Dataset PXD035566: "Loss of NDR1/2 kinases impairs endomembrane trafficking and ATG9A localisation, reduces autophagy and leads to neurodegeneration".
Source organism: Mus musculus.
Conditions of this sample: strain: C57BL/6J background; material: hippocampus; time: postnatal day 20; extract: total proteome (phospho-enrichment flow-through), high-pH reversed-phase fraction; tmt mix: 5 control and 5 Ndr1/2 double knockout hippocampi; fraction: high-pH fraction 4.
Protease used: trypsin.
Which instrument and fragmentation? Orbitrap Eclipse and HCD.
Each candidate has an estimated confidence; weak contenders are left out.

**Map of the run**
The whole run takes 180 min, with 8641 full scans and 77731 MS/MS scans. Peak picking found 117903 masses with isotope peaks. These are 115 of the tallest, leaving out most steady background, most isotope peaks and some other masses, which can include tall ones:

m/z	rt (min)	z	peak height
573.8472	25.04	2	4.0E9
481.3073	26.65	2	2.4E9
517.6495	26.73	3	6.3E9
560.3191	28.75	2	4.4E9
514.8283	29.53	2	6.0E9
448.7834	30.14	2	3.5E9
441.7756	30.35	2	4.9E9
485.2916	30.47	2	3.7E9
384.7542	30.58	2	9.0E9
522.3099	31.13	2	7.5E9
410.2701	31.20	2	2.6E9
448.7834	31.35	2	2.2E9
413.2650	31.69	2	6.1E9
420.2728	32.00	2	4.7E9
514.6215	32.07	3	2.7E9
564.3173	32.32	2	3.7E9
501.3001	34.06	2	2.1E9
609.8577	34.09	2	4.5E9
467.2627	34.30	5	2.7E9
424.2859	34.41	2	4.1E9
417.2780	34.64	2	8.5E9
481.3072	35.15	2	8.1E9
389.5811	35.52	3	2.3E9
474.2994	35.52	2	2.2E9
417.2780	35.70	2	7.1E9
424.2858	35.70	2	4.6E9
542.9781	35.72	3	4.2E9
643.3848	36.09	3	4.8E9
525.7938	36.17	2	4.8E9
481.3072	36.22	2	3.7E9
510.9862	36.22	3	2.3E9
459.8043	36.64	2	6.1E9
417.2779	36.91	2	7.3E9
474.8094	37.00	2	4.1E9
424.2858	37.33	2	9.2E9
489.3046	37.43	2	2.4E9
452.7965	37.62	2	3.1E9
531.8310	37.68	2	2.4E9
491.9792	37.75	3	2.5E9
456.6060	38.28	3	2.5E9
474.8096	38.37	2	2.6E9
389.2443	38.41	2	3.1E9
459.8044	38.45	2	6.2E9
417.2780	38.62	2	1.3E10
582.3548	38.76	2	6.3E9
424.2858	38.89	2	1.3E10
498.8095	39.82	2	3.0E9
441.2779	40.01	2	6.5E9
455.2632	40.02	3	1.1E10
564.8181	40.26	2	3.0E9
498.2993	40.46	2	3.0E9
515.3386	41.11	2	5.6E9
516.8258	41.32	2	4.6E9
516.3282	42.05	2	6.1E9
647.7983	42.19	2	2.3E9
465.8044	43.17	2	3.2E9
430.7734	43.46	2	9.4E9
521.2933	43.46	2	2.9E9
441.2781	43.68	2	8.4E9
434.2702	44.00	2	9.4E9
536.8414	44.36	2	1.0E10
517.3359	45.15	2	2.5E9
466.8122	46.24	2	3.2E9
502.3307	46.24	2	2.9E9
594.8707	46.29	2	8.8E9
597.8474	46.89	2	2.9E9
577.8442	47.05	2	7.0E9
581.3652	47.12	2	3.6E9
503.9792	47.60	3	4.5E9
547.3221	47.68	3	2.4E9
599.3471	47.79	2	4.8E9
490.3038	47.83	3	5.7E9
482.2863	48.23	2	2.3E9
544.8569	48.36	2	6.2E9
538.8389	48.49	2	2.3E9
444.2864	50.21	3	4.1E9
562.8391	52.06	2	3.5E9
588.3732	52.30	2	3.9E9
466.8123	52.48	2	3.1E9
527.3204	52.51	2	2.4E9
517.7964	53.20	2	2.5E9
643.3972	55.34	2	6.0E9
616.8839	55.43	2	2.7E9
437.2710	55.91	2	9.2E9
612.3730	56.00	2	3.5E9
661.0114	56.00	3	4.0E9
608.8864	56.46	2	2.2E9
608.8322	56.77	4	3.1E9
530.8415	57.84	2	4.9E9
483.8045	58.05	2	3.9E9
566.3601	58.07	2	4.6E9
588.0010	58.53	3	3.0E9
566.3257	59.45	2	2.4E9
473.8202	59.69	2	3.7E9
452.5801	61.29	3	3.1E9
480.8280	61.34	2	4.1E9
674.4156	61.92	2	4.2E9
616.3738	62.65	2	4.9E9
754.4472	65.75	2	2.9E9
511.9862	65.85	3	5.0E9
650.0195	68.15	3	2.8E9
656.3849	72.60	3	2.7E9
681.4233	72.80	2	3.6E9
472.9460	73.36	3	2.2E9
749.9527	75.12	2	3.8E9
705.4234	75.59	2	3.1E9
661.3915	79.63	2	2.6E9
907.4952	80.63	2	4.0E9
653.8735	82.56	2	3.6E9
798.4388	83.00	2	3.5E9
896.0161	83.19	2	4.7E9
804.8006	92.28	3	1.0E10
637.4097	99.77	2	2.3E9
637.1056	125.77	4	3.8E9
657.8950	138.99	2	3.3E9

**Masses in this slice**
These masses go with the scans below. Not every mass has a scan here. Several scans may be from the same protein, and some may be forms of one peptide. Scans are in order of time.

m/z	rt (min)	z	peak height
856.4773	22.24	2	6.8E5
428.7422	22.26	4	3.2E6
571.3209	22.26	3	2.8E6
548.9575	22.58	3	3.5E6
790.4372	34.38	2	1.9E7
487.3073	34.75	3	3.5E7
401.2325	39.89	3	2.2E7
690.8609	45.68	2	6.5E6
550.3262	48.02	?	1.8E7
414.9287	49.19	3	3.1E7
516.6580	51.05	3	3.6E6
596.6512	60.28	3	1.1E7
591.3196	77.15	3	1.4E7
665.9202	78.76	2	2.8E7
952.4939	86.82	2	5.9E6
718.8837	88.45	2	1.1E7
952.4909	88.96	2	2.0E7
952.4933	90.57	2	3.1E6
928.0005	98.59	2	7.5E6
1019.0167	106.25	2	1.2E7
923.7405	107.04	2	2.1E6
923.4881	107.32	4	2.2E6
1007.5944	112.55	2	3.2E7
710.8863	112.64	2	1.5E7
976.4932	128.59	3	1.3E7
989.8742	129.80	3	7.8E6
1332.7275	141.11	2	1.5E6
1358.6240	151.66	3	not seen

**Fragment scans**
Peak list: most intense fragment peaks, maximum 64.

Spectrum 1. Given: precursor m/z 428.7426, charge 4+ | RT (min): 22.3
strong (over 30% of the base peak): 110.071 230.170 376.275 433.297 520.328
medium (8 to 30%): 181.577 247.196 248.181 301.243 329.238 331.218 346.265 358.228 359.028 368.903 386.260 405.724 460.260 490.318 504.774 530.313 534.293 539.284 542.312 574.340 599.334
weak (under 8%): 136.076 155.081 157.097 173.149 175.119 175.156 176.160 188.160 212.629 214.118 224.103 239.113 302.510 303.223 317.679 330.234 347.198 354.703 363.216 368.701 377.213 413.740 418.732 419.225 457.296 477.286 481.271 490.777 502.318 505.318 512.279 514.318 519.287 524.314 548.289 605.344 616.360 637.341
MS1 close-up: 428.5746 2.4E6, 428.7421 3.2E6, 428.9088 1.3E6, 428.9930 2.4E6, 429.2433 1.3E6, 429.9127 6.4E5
Peptide candidates:
#1 [TMT6plex]-TERHTPGSPSGK[TMT6plex] - 99%
Ion assignments:
mz,ion
376.28,y1
433.30,y2
520.33,y3
331.22,b1
460.26,b2
616.36,b3
377.21,b4(2+)
504.77,b7(2+)
548.29,b8(2+)
502.32,y3-H2O
599.33,b3-NH3
368.70,b4-NH3(2+)
418.73,b5-H2O(2+)
419.23,b5-NH3(2+)
539.28,b8-H2O(2+)
303.22,a1
110.07,imm H
230.17,intact tag

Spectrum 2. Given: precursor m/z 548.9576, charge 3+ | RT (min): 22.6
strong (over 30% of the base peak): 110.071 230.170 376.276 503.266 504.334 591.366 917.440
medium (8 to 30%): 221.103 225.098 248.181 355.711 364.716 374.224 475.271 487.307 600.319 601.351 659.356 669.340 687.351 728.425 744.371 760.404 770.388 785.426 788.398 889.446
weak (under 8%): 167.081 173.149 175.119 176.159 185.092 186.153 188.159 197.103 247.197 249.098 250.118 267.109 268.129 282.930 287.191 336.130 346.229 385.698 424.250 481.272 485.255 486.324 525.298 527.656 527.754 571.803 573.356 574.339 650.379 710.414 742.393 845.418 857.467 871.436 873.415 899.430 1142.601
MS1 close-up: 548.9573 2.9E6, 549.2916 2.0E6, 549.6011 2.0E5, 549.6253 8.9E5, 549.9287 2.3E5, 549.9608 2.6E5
Peptide candidates:
#1 [TMT6plex]-GSEPSTEHSQK[TMT6plex] - 99%
Ion assignments:
mz,ion
376.28,y1
504.33,y2
591.37,y3
728.43,y4
364.72,y4(2+)
857.47,y5
1142.60,y8
571.80,y8(2+)
287.19,b1
374.22,b2
503.27,b3
600.32,b4
687.35,b5
788.40,b6
917.44,b7
527.75,b8(2+)
486.32,y2-H2O
487.31,y2-NH3
573.36,y3-H2O
574.34,y3-NH3
710.41,y4-H2O
355.71,y4-H2O(2+)
485.26,b3-H2O
669.34,b5-H2O
770.39,b6-H2O
899.43,b7-H2O
346.23,a2
475.27,a3
659.36,a5
760.40,a6
889.45,a7
167.08,internal PS-H2O
185.09,internal PS
197.10,internal HS-CO
225.10,internal HS
249.10,internal EH-H2O
267.11,internal EH
110.07,imm H
230.17,intact tag

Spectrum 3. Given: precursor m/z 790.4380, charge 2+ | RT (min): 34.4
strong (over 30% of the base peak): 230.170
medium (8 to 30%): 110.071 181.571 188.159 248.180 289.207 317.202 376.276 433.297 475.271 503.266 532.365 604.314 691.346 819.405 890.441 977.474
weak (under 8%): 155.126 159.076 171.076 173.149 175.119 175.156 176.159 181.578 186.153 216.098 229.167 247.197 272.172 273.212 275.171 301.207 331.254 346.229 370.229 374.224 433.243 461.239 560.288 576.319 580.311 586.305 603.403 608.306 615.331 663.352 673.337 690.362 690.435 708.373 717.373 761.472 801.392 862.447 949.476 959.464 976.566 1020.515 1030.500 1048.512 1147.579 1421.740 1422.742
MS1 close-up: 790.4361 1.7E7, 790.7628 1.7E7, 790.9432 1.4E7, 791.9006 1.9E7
Peptide candidates:
#1 [TMT6plex]-SGETSQASAVGK[TMT6plex] - 99%
Ion assignments:
mz,ion
376.28,y1
433.30,y2
532.37,y3
603.40,y4
690.44,y5
761.47,y6
976.57,y8
317.20,b1
374.22,b2
503.27,b3
604.31,b4
691.35,b5
819.41,b6
890.44,b7
977.47,b8
1048.51,b9
1147.58,b10
586.31,b4-H2O
673.34,b5-H2O
801.39,b6-H2O
959.46,b8-H2O
1030.50,b9-H2O
289.21,a1
346.23,a2
475.27,a3
576.32,a4
663.35,a5
862.45,a7
949.48,a8
1020.52,a9
159.08,internal AS
216.10,internal SQ
230.17,intact tag

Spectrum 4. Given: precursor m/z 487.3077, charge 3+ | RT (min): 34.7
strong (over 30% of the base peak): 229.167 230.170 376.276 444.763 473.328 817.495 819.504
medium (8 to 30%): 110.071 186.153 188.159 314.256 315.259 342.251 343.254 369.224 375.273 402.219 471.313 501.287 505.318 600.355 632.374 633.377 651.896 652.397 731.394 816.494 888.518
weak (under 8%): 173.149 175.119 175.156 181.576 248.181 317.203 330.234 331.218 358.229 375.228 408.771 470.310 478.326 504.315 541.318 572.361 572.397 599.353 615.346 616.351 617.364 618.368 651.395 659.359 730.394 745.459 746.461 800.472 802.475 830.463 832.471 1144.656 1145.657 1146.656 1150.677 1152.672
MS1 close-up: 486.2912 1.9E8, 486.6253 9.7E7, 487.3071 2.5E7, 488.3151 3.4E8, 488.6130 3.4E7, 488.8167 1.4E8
Peptide candidates:
#1 [TMT6plex]-GK[TMT6plex]EDVPK[TMT6plex] - 90%
Ion assignments:
mz,ion
376.28,y1
473.33,y2
572.40,y3
888.52,b4
444.76,b4(2+)
230.17,intact tag

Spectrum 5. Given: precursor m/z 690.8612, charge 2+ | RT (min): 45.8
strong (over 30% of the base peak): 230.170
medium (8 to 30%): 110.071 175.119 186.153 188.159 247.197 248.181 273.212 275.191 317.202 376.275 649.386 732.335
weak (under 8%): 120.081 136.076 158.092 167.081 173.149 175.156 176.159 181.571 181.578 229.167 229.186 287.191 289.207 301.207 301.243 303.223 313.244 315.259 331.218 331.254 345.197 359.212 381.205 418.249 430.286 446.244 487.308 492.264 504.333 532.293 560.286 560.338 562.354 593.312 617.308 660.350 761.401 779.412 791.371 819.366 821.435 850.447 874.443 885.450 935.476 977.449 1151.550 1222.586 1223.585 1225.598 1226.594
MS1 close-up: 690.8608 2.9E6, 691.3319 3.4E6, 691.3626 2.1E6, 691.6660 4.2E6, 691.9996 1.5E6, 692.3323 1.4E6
Peptide candidates:
#1 [TMT6plex]-SENGDSWK[TMT6plex] - 99%
Ion assignments:
mz,ion
376.28,y1
562.35,y2
649.39,y3
821.44,y5
935.48,y6
317.20,b1
446.24,b2
560.29,b3
617.31,b4
732.34,b5
819.37,b6
289.21,a1
418.25,a2
532.29,a3
791.37,a6
230.17,intact tag

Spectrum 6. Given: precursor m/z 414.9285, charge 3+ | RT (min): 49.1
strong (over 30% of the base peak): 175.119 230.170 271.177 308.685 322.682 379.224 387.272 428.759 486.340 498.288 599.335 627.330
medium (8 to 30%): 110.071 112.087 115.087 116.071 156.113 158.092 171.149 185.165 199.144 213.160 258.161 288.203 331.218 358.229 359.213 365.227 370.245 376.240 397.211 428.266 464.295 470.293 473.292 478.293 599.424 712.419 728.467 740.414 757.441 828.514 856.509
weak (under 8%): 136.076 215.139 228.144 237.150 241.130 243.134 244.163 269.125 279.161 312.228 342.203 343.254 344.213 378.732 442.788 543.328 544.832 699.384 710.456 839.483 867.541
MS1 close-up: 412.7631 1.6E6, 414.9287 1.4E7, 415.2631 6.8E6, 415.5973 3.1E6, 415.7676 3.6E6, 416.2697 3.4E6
Peptide candidates:
#1 [TMT6plex]-ERELVVLR - 99%
Ion assignments:
mz,ion
175.12,y1
288.20,y2
387.27,y3
486.34,y4
599.42,y5
728.47,y6
442.79,y7(2+)
359.21,b1
258.16,b2(2+)
322.68,b3(2+)
757.44,b4
379.22,b4(2+)
856.51,b5
428.76,b5(2+)
478.29,b6(2+)
158.09,y1-NH3
271.18,y2-NH3
370.25,y3-NH3
710.46,y6-H2O
867.54,y7-NH3
498.29,b2-NH3
627.33,b3-NH3
740.41,b4-NH3
839.48,b5-NH3
331.22,a1
828.51,a5
171.15,internal VV-CO
185.17,internal LV-CO
199.14,internal VV
213.16,internal LV
215.14,internal EL-CO
243.13,internal EL
312.23,internal LVV
342.20,internal ELV
112.09,imm R-NH3
230.17,intact tag

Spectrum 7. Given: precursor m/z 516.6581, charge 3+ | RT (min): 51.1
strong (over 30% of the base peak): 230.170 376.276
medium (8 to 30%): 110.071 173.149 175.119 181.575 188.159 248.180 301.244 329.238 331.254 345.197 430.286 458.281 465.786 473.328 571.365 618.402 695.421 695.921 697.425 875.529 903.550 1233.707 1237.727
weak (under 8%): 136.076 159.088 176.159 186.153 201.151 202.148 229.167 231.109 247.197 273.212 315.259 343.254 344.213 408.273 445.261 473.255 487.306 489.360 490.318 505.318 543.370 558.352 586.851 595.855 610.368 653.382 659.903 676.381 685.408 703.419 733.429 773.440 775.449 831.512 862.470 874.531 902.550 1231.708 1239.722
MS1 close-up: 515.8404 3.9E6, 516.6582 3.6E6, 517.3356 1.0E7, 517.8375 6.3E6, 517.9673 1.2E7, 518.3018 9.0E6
Peptide candidates:
#1 [TMT6plex]-VK[TMT6plex]EDLEK[TMT6plex] - 99%
Ion assignments:
mz,ion
376.28,y1
505.32,y2
618.40,y3
733.43,y4
862.47,y5
610.37,y6(2+)
329.24,b1
408.27,b3(2+)
465.79,b4(2+)
586.85,b6(2+)
487.31,y2-H2O
301.24,a1
230.17,intact tag

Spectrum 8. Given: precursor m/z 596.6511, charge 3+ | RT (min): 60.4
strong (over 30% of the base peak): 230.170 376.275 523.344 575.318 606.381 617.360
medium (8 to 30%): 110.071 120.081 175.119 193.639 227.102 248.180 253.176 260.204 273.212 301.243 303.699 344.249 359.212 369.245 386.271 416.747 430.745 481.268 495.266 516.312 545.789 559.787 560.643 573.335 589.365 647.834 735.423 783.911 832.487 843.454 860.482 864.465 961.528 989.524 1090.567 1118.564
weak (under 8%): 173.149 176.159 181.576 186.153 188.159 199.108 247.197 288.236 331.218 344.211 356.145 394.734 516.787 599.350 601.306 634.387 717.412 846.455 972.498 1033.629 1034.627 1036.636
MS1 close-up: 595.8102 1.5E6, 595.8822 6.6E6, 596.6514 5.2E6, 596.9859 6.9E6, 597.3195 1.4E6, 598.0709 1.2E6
Peptide candidates:
#1 [TMT6plex]-RFTPEEEM[Oxidation]FK[TMT6plex] - 99%
Ion assignments:
mz,ion
376.28,y1
523.34,y2
386.27,b1
193.64,b1(2+)
634.39,b3
860.48,b5
430.75,b5(2+)
989.52,b6
495.27,b6(2+)
1118.56,b7
559.79,b7(2+)
606.38,y3-CH4SO
735.42,y4-CH4SO
864.47,y5-CH4SO
516.31,b2-NH3
617.36,b3-NH3
843.45,b5-NH3
972.50,b6-NH3
832.49,a5
961.53,a6
1090.57,a7
575.32,precursor-CH4SO(3+)
199.11,internal TP
227.10,internal PE
356.15,internal PEE
120.08,imm F
230.17,intact tag

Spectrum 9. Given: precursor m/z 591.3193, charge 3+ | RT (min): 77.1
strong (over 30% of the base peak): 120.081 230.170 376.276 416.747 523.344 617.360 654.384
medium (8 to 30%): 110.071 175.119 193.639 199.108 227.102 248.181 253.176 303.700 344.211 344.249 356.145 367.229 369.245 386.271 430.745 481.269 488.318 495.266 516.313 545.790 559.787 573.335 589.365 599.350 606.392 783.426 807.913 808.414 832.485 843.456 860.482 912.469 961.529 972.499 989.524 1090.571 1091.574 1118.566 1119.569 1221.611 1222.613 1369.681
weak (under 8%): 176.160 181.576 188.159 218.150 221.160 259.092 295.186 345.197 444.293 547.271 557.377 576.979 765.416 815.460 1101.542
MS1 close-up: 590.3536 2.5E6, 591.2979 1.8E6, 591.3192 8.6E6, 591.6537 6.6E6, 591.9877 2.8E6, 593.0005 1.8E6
Compared with scan 8, the neutral mass is about 16.00 Da lighter. Recurring here: scan 8's b5, b5(2+), b6, b6(2+), b7, b7(2+), y1 and y2.
Peptide candidates:
#1 [TMT6plex]-RFTPEEEMFK[TMT6plex] - 99%
Ion assignments:
mz,ion
376.28,y1
523.34,y2
654.38,y3
783.43,y4
912.47,y5
386.27,b1
193.64,b1(2+)
860.48,b5
430.75,b5(2+)
989.52,b6
495.27,b6(2+)
1118.57,b7
559.79,b7(2+)
765.42,y4-H2O
1221.61,y8-H2O
516.31,b2-NH3
617.36,b3-NH3
843.46,b5-NH3
972.50,b6-NH3
1101.54,b7-NH3
606.39,a3
832.49,a5
961.53,a6
1090.57,a7
199.11,internal TP
227.10,internal PE
259.09,internal EE
356.15,internal PEE
120.08,imm F
230.17,intact tag
1091.57,a7 iso1
1119.57,b7 iso1
1222.61,y8-H2O iso1

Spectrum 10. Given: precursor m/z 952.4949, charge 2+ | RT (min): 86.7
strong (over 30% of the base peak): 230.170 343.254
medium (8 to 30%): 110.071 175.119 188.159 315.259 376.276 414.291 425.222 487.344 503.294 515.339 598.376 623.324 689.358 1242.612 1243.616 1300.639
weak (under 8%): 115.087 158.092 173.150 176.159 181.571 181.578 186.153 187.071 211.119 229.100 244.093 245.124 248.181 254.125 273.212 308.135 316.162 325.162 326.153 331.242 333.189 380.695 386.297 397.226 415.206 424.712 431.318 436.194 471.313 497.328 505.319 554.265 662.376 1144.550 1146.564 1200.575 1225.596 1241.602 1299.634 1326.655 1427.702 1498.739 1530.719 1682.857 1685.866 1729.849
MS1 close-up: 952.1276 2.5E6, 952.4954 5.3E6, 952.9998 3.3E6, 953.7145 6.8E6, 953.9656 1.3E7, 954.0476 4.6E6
Peptide candidates:
#1 [TMT6plex]-LATM[Oxidation]PPMVEGEGLASR - 99%
Ion assignments:
mz,ion
175.12,y1
333.19,y3
503.29,y5
689.36,y7
1242.61,y12
343.25,b1
414.29,b2
515.34,b3
662.38,b4
158.09,y1-NH3
245.12,y2-NH3
316.16,y3-NH3
1225.60,y12-NH3
497.33,b3-H2O
598.38,b4-CH4SO
315.26,a1
386.30,a2
487.34,a3
244.09,internal GEG
326.15,internal PPM
425.22,internal PPMV
554.27,internal PPMVE
230.17,intact tag

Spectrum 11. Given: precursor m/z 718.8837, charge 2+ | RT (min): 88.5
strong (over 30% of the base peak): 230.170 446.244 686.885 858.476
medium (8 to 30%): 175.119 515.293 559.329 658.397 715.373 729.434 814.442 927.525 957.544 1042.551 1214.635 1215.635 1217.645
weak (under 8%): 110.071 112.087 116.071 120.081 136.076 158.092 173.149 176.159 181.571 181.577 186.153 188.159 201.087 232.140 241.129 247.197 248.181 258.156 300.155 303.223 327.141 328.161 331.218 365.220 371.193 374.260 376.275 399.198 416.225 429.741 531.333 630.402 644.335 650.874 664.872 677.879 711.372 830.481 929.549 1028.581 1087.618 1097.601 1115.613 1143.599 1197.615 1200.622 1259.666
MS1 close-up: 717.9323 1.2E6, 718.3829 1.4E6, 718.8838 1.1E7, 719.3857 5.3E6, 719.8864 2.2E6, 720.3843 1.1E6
Peptide candidates:
#1 [TMT6plex]-TDLVAEVASM[Oxidation]R - 99%
Ion assignments:
mz,ion
175.12,y1
331.22,b1
446.24,b2
559.33,b3
658.40,b4
729.43,b5
858.48,b6
957.54,b7
1028.58,b8
1115.61,b9
158.09,y1-NH3
258.16,y2-CH4SO
416.23,y4-CH4SO
515.29,y5-CH4SO
644.34,y6-CH4SO
715.37,y7-CH4SO
814.44,y8-CH4SO
927.53,y9-CH4SO
1042.55,y10-CH4SO
1097.60,b9-H2O
303.22,a1
531.33,a3
630.40,a4
830.48,a6
929.55,a7
1087.62,a9
686.89,precursor-CH4SO(2+)
300.16,internal VAE
371.19,internal AEVA
112.09,imm R-NH3
230.17,intact tag

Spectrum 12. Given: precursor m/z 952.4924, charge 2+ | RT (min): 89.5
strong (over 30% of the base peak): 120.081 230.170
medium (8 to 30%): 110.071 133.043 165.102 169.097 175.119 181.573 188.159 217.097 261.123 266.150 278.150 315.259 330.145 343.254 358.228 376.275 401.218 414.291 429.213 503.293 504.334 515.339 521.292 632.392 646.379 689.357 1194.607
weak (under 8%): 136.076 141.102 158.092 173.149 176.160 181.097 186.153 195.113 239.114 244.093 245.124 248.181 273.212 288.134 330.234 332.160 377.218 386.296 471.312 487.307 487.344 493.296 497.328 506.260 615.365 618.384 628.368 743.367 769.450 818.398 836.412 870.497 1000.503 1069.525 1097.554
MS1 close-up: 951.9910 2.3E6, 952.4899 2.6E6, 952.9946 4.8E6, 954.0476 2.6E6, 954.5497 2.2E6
Same precursor as scan 10, but 3 min later. A modification may sit on another residue here, which would move the fragments between the two sites. Shared peaks include scan 10's b1, b2, b3, y1, y5 and y7.
Peptide candidates:
#1 [TMT6plex]-LATMPPM[Oxidation]VEGEGLASR - 99%
Ion assignments:
mz,ion
175.12,y1
503.29,y5
689.36,y7
818.40,y8
343.25,b1
414.29,b2
515.34,b3
646.38,b4
158.09,y1-NH3
245.12,y2-NH3
1000.50,y10-CH4SO
1097.55,y11-CH4SO
1194.61,y12-CH4SO
497.33,b3-H2O
628.37,b4-H2O
315.26,a1
386.30,a2
487.34,a3
618.38,a4
244.09,internal GEG
230.17,intact tag

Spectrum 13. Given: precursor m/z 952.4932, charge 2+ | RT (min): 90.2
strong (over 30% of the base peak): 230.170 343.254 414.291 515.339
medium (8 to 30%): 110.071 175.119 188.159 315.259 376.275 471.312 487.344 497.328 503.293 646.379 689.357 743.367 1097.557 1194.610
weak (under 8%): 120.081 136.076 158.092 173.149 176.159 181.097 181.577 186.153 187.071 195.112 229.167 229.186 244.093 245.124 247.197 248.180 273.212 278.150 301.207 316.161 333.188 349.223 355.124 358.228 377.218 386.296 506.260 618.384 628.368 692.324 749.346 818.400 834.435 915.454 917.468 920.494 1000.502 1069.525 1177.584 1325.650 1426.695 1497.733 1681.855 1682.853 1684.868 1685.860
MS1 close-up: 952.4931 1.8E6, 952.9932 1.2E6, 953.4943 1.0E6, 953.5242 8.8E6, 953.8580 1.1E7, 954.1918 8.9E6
The same precursor as scan 12. The peaks in common include scan 12's b1, b2, b3, b4, y1, y5, y7 and y8.
Peptide candidates:
#1 [TMT6plex]-LATMPPM[Oxidation]VEGEGLASR - 99%
Ion assignments:
mz,ion
175.12,y1
333.19,y3
503.29,y5
689.36,y7
818.40,y8
917.47,y9
343.25,b1
414.29,b2
515.34,b3
646.38,b4
158.09,y1-NH3
245.12,y2-NH3
316.16,y3-NH3
1000.50,y10-CH4SO
1097.56,y11-CH4SO
1194.61,y12-CH4SO
1325.65,y13-CH4SO
1426.70,y14-CH4SO
1497.73,y15-CH4SO
497.33,b3-H2O
628.37,b4-H2O
315.26,a1
386.30,a2
487.34,a3
618.38,a4
920.49,precursor-CH4SO(2+)
187.07,internal EG
195.11,internal PP
244.09,internal GEG
230.17,intact tag

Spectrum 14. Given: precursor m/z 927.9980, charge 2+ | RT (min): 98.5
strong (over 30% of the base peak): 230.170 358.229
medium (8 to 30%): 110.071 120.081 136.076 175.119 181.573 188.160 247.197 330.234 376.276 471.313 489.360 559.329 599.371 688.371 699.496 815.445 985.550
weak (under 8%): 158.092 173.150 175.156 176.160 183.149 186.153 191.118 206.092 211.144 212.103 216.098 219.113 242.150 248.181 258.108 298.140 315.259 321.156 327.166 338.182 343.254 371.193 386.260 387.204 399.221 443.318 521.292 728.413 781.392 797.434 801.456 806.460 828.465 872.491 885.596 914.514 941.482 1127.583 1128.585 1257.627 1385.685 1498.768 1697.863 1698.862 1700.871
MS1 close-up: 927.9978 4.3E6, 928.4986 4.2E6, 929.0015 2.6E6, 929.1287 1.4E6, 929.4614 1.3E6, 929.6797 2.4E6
Peptide candidates:
#1 [TMT6plex]-QIQESVAFASQVYR - 99%
Ion assignments:
mz,ion
175.12,y1
338.18,y2
941.48,y8
1127.58,y10
358.23,b1
471.31,b2
599.37,b3
728.41,b4
815.45,b5
914.51,b6
985.55,b7
158.09,y1-NH3
321.16,y2-NH3
797.43,b5-H2O
330.23,a1
443.32,a2
371.19,internal IQE
120.08,imm F
136.08,imm Y
230.17,intact tag

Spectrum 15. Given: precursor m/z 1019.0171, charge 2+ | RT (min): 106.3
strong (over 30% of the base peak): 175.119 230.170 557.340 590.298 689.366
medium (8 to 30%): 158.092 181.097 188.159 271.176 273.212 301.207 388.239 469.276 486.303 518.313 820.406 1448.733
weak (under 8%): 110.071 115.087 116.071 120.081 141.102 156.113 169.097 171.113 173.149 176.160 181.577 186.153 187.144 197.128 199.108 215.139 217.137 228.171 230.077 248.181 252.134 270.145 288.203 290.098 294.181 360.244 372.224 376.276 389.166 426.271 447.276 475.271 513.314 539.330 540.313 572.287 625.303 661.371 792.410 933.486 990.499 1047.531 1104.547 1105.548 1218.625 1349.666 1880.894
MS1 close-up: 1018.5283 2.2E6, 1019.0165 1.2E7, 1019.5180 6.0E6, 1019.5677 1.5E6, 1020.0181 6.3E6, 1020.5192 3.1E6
Peptide candidates:
#1 [TMT6plex]-ASSDVMLNGFGGDAPTLR - 99%
Ion assignments:
mz,ion
175.12,y1
288.20,y2
486.30,y4
557.34,y5
990.50,y10
301.21,b1
388.24,b2
475.27,b3
590.30,b4
689.37,b5
820.41,b6
933.49,b7
1047.53,b8
1104.55,b9
158.09,y1-NH3
271.18,y2-NH3
372.22,y3-NH3
469.28,y4-NH3
539.33,y5-H2O
540.31,y5-NH3
572.29,b4-H2O
273.21,a1
360.24,a2
447.28,a3
661.37,a5
792.41,a6
141.10,internal AP-CO
169.10,internal AP
171.11,internal PT-CO
181.10,internal PT-H2O
187.14,internal TL-CO
197.13,internal TL-H2O
199.11,internal PT
215.14,internal TL
230.08,internal GGD
252.13,internal APT-H2O
270.15,internal APT
290.10,internal SSD
389.17,internal SSDV
120.08,imm F
230.17,intact tag
1105.55,b9 iso1

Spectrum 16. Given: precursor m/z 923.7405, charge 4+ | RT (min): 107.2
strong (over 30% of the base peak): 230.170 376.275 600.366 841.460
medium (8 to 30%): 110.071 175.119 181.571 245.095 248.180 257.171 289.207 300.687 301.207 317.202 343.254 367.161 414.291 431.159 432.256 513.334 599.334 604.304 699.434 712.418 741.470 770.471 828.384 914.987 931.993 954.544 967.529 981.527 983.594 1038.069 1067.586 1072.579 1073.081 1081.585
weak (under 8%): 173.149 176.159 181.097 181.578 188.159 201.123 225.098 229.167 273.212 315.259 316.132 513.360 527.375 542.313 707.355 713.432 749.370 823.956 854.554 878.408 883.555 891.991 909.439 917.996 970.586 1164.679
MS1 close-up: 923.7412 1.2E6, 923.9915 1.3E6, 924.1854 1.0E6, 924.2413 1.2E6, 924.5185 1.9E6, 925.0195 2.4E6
Peptide candidates:
#1 [TMT6plex]-SPQGLELPLPNRDSEVLSPM[Oxidation]ADESLAVSHK[TMT6plex] isolated at M+1 - 95%
Ion assignments:
mz,ion
376.28,y1
513.33,y2
257.17,y2(2+)
600.37,y3
300.69,y3(2+)
699.43,y4
770.47,y5
883.56,y6
970.59,y7
914.99,y15(2+)
317.20,b1
542.31,b3
599.33,b4
712.42,b5
841.46,b6
954.54,b7
1164.68,b9
823.96,b13(2+)
931.99,b15(2+)
981.53,b16(2+)
1038.07,b17(2+)
1081.59,b18(2+)
1072.58,b18-H2O(2+)
1073.08,b18-NH3(2+)
289.21,a1
201.12,internal LS
225.10,internal SH
245.10,internal PM[Oxidation]
316.13,internal PM[Oxidation]A
431.16,internal PM[Oxidation]AD
110.07,imm H
230.17,intact tag

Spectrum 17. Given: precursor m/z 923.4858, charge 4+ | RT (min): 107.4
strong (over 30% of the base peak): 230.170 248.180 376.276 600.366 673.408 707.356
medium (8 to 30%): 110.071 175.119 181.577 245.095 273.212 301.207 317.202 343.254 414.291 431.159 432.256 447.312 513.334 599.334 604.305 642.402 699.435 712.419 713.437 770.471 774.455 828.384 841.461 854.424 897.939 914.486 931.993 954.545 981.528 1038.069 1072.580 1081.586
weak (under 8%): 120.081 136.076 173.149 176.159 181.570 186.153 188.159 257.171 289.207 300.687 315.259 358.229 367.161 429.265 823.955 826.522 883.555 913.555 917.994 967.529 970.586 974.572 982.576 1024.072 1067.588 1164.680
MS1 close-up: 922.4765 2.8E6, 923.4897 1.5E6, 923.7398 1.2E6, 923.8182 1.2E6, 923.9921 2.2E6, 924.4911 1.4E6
Peptide candidates:
#1 [TMT6plex]-SPQGLELPLPNRDSEVLSPM[Oxidation]ADESLAVSHK[TMT6plex] - 99%
Ion assignments:
mz,ion
376.28,y1
513.33,y2
257.17,y2(2+)
600.37,y3
300.69,y3(2+)
699.44,y4
770.47,y5
883.56,y6
970.59,y7
317.20,b1
599.33,b4
712.42,b5
841.46,b6
954.55,b7
1164.68,b9
823.96,b13(2+)
931.99,b15(2+)
981.53,b16(2+)
1038.07,b17(2+)
1081.59,b18(2+)
1072.58,b18-H2O(2+)
289.21,a1
245.10,internal PM[Oxidation]
431.16,internal PM[Oxidation]AD
110.07,imm H
230.17,intact tag

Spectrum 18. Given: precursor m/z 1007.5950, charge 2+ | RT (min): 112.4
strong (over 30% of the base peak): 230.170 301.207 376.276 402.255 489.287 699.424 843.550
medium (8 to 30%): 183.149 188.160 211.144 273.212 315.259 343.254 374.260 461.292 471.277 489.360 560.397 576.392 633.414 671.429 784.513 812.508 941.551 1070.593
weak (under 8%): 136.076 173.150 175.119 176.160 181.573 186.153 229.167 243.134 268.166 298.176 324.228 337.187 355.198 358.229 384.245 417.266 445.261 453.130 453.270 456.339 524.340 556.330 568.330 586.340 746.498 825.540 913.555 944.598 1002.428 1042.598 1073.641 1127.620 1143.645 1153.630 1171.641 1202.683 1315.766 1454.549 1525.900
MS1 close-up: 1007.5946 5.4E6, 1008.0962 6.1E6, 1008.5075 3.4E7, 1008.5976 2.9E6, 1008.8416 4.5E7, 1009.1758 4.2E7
Peptide candidates:
#1 [TMT6plex]-ATSPLIEETPIGSIK[TMT6plex] - 99%
Ion assignments:
mz,ion
376.28,y1
489.36,y2
576.39,y3
633.41,y4
746.50,y5
843.55,y6
944.60,y7
1073.64,y8
1202.68,y9
1315.77,y10
1525.90,y12
301.21,b1
402.26,b2
489.29,b3
586.34,b4
699.42,b5
812.51,b6
941.55,b7
1070.59,b8
1171.64,b9
825.54,y6-H2O
384.25,b2-H2O
471.28,b3-H2O
568.33,b4-H2O
1153.63,b9-H2O
273.21,a1
374.26,a2
461.29,a3
671.43,a5
784.51,a6
913.56,a7
1042.60,a8
1143.65,a9
183.15,internal PL-CO
211.14,internal PL
243.13,internal IE
268.17,internal PIG
298.18,internal SPL
324.23,internal PLI
355.20,internal PIGS
453.27,internal PLIE
230.17,intact tag

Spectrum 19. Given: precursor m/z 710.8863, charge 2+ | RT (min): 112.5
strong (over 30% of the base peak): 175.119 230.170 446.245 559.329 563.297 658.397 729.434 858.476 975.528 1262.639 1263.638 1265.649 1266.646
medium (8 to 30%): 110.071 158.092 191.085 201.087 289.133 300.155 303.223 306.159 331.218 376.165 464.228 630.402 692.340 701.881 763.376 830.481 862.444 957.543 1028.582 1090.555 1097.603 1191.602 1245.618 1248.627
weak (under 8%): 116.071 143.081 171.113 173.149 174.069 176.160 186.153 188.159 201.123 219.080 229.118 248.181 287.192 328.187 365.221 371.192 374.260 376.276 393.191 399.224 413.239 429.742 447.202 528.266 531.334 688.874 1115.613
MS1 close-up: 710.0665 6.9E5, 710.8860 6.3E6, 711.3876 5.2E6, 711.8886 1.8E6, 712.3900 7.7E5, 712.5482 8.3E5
Against scan 11, this peptide measures about 15.99 Da lighter. The peaks in common include scan 11's b3, b4, b5, b6, b7, b8, b9 and y1.
Peptide candidates:
#1 [TMT6plex]-TDLVAEVASMR - 99%
Ion assignments:
mz,ion
175.12,y1
306.16,y2
393.19,y3
464.23,y4
563.30,y5
692.34,y6
763.38,y7
862.44,y8
975.53,y9
1090.56,y10
331.22,b1
446.25,b2
559.33,b3
658.40,b4
729.43,b5
858.48,b6
957.54,b7
1028.58,b8
1115.61,b9
158.09,y1-NH3
289.13,y2-NH3
376.17,y3-NH3
447.20,y4-NH3
1097.60,b9-H2O
303.22,a1
531.33,a3
630.40,a4
830.48,a6
701.88,precursor-H2O(2+)
171.11,internal VA
191.09,internal SM-CO
201.09,internal AE
201.12,internal DL-CO
219.08,internal SM
229.12,internal DL
300.16,internal VAE
328.19,internal DLV
371.19,internal AEVA
399.22,internal DLVA
413.24,internal LVAE
230.17,intact tag

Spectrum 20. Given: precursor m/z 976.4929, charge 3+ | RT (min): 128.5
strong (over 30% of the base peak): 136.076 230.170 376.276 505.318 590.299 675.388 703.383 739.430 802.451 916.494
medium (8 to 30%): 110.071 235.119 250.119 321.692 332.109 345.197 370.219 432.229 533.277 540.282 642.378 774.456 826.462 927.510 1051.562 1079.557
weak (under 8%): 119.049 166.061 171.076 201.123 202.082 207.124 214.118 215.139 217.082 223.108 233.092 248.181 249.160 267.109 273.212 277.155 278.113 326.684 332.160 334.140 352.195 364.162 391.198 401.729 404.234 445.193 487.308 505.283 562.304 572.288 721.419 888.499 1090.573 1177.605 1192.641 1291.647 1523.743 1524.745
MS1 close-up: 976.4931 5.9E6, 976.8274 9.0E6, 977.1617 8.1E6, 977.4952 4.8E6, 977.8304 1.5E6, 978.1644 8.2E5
Peptide candidates:
#1 [TMT6plex]-DSTGLVNYLTDDLNSYTSPHEK[TMT6plex] - 99%
Ion assignments:
mz,ion
376.28,y1
505.32,y2
642.38,y3
321.69,y3(2+)
739.43,y4
370.22,y4(2+)
826.46,y5
927.51,y6
1090.57,y7
1177.61,y8
1291.65,y9
345.20,b1
432.23,b2
533.28,b3
590.30,b4
703.38,b5
802.45,b6
916.49,b7
1079.56,b8
1192.64,b9
1523.74,b12
487.31,y2-H2O
721.42,y4-H2O
572.29,b4-H2O
404.23,a2
505.28,a3
562.30,a4
675.39,a5
774.46,a6
888.50,a7
1051.56,a8
202.08,internal NS
207.12,internal PH-CO
214.12,internal VN
215.14,internal LT
217.08,internal TD
235.12,internal PH
249.16,internal YL-CO
250.12,internal NY-CO
267.11,internal HE
277.16,internal YL
278.11,internal NY
332.11,internal TDD
364.16,internal PHE
391.20,internal NYL
445.19,internal LTDD
110.07,imm H
136.08,imm Y
230.17,intact tag
1524.75,b12 iso1

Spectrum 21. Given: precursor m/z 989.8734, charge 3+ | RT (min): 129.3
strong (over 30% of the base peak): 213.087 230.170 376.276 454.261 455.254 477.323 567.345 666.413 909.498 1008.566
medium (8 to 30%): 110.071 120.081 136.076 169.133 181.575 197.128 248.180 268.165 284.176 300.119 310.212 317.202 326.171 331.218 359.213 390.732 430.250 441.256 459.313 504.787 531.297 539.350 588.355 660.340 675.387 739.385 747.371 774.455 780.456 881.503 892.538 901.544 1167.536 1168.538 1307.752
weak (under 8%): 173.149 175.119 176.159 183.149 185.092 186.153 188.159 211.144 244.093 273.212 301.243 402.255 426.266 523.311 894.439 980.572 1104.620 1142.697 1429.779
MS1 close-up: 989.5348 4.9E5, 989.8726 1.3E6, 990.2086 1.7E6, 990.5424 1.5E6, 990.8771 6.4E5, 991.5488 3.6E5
Peptide candidates:
#1 [TMT6plex]-SHLVNEVPVLASPDLLSEVSEM[Oxidation]K[TMT6plex] - 90%
Ion assignments:
mz,ion
376.28,y1
523.31,y2
739.39,y4
317.20,b1
454.26,b2
567.35,b3
284.18,b3(2+)
666.41,b4
780.46,b5
390.73,b5(2+)
909.50,b6
455.25,b6(2+)
1008.57,b7
504.79,b7(2+)
459.31,y2-CH4SO
588.36,y3-CH4SO
675.39,y4-CH4SO
774.46,y5-CH4SO
426.27,a2
539.35,a3
881.50,a6
980.57,a7
300.12,internal SPD
310.21,internal PVL
326.17,internal EVP
110.07,imm H
230.17,intact tag

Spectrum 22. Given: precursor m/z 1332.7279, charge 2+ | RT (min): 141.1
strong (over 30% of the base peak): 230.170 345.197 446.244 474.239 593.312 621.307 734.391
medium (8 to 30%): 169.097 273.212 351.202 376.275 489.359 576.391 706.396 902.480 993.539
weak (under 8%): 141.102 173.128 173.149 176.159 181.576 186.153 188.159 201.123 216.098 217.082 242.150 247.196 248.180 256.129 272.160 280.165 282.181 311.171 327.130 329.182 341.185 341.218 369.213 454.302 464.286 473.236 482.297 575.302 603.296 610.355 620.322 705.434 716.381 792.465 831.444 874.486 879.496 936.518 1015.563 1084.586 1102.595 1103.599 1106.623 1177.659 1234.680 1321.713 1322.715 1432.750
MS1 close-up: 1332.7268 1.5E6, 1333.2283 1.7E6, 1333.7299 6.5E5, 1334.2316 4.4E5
Peptide candidates:
#1 [TMT6plex]-DEFLPALSLQSGALGGSSESLK[TMT6plex] - 99%
Ion assignments:
mz,ion
376.28,y1
489.36,y2
576.39,y3
705.43,y4
792.47,y5
879.50,y6
936.52,y7
993.54,y8
1106.62,y9
1177.66,y10
1234.68,y11
1321.71,y12
345.20,b1
474.24,b2
621.31,b3
734.39,b4
831.44,b5
902.48,b6
1015.56,b7
1102.60,b8
1432.75,y13-NH3
603.30,b3-H2O
716.38,b4-H2O
1084.59,b8-H2O
446.24,a2
593.31,a3
706.40,a4
874.49,a6
141.10,internal PA-CO
169.10,internal PA
173.13,internal LS-CO
201.12,internal LS
216.10,internal QS
217.08,internal SE
242.15,internal LQ
272.16,internal ALS
282.18,internal LPA
311.17,internal SLQ-H2O
329.18,internal SLQ
369.21,internal PALS
482.30,internal PALSL
610.36,internal PALSLQ
230.17,intact tag
1103.60,b8 iso1
1322.72,y12 iso1

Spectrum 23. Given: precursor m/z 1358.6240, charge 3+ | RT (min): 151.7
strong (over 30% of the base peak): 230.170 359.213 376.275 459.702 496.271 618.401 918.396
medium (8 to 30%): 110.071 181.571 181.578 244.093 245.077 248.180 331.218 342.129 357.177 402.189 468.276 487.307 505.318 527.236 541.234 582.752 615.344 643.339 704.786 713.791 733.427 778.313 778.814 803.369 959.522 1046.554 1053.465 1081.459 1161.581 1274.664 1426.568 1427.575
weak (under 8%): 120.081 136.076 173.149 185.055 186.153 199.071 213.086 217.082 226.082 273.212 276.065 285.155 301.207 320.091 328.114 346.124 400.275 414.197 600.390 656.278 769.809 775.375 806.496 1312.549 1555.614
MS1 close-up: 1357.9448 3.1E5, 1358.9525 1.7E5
Peptide candidates:
#1 [TMT6plex]-EHFC[Carbamidomethyl]DYTEDELNEILNGM[Oxidation]DEVLDSPEDLEK[TMT6plex] isolated at M+1 - 95%
Ion assignments:
mz,ion
376.28,y1
505.32,y2
618.40,y3
733.43,y4
959.52,y6
1046.55,y7
1161.58,y8
1274.66,y9
359.21,b1
496.27,b2
643.34,b3
803.37,b4
402.19,b4(2+)
918.40,b5
459.70,b5(2+)
1081.46,b6
541.23,b6(2+)
656.28,b8(2+)
1426.57,b9
713.79,b9(2+)
1555.61,b10
778.31,b10(2+)
487.31,y2-H2O
600.39,y3-H2O
582.75,b7-H2O(2+)
704.79,b9-H2O(2+)
331.22,a1
468.28,a2
615.34,a3
775.38,a4
1053.47,a6
217.08,internal ED-CO
226.08,internal NE-H2O
244.09,internal NE
245.08,internal ED
276.07,internal C[Carbamidomethyl]D
285.16,internal LNG
320.09,internal GM[Oxidation]D
328.11,internal TED-H2O
342.13,internal PED
346.12,internal TED
357.18,internal ELN
110.07,imm H
120.08,imm F
136.08,imm Y
230.17,intact tag
778.81,b10(2+) iso1
1427.58,b9 iso1

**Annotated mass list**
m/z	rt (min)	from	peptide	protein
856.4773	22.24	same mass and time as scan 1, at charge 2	[TMT6plex]-TERHTPGSPSGK[TMT6plex]	Ank2
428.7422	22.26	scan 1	[TMT6plex]-TERHTPGSPSGK[TMT6plex]	Ank2
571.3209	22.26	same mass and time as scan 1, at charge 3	[TMT6plex]-TERHTPGSPSGK[TMT6plex]	Ank2
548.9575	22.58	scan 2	[TMT6plex]-GSEPSTEHSQK[TMT6plex]	Ank2
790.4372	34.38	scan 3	[TMT6plex]-SGETSQASAVGK[TMT6plex]	Ank2
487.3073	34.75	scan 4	[TMT6plex]-GK[TMT6plex]EDVPK[TMT6plex]	Ank2
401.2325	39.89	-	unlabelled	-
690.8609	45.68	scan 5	[TMT6plex]-SENGDSWK[TMT6plex]	Ank2
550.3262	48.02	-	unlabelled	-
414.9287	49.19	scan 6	[TMT6plex]-ERELVVLR	Ank2
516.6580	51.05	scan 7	[TMT6plex]-VK[TMT6plex]EDLEK[TMT6plex]	Ank2 (or a close relative)
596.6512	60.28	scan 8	[TMT6plex]-RFTPEEEM[Oxidation]FK[TMT6plex]	Ank2
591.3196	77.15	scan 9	[TMT6plex]-RFTPEEEMFK[TMT6plex]	Ank2
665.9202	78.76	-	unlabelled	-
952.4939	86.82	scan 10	[TMT6plex]-LATM[Oxidation]PPMVEGEGLASR	Ank2
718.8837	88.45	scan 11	[TMT6plex]-TDLVAEVASM[Oxidation]R	Ank2
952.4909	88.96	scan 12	[TMT6plex]-LATMPPM[Oxidation]VEGEGLASR	Ank2
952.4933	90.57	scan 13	[TMT6plex]-LATMPPM[Oxidation]VEGEGLASR	Ank2
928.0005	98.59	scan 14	[TMT6plex]-QIQESVAFASQVYR	Ank2
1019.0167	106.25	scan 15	[TMT6plex]-ASSDVMLNGFGGDAPTLR	Ank2
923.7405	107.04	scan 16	[TMT6plex]-SPQGLELPLPNRDSEVLSPM[Oxidation]ADESLAVSHK[TMT6plex] isolated at M+1	Ank2
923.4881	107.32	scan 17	[TMT6plex]-SPQGLELPLPNRDSEVLSPM[Oxidation]ADESLAVSHK[TMT6plex]	Ank2
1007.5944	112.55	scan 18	[TMT6plex]-ATSPLIEETPIGSIK[TMT6plex]	Ank2
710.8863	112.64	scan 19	[TMT6plex]-TDLVAEVASMR	Ank2
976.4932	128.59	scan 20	[TMT6plex]-DSTGLVNYLTDDLNSYTSPHEK[TMT6plex]	Ank2
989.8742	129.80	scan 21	[TMT6plex]-SHLVNEVPVLASPDLLSEVSEM[Oxidation]K[TMT6plex]	Ank2
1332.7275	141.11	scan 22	[TMT6plex]-DEFLPALSLQSGALGGSSESLK[TMT6plex]	Ank2
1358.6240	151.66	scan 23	[TMT6plex]-EHFC[Carbamidomethyl]DYTEDELNEILNGM[Oxidation]DEVLDSPEDLEK[TMT6plex] isolated at M+1	Ank2

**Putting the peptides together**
- Scans 1, 2, 3, 4, 5, 6, 7, 8, 9, 10, 11, 12, 13, 14, 15, 16, 17, 18, 19, 20, 21, 22 and 23: 18 peptides of Ankyrin-2 (Ank2, Q8C8R3). These scans cover residues 1014-1029, 1058-1103, 1209-1226, 1273-1286, 1456-1478, 1522-1528, 1598-1619, 1628-1639, 1720-1734, 1760-1766, 1858-1869, 2148-2169, 2262-2272, 2364-2393, 2455-2465 and 2540-2549 of its 3898 residues. 1 of the peptides could also come from a close relative.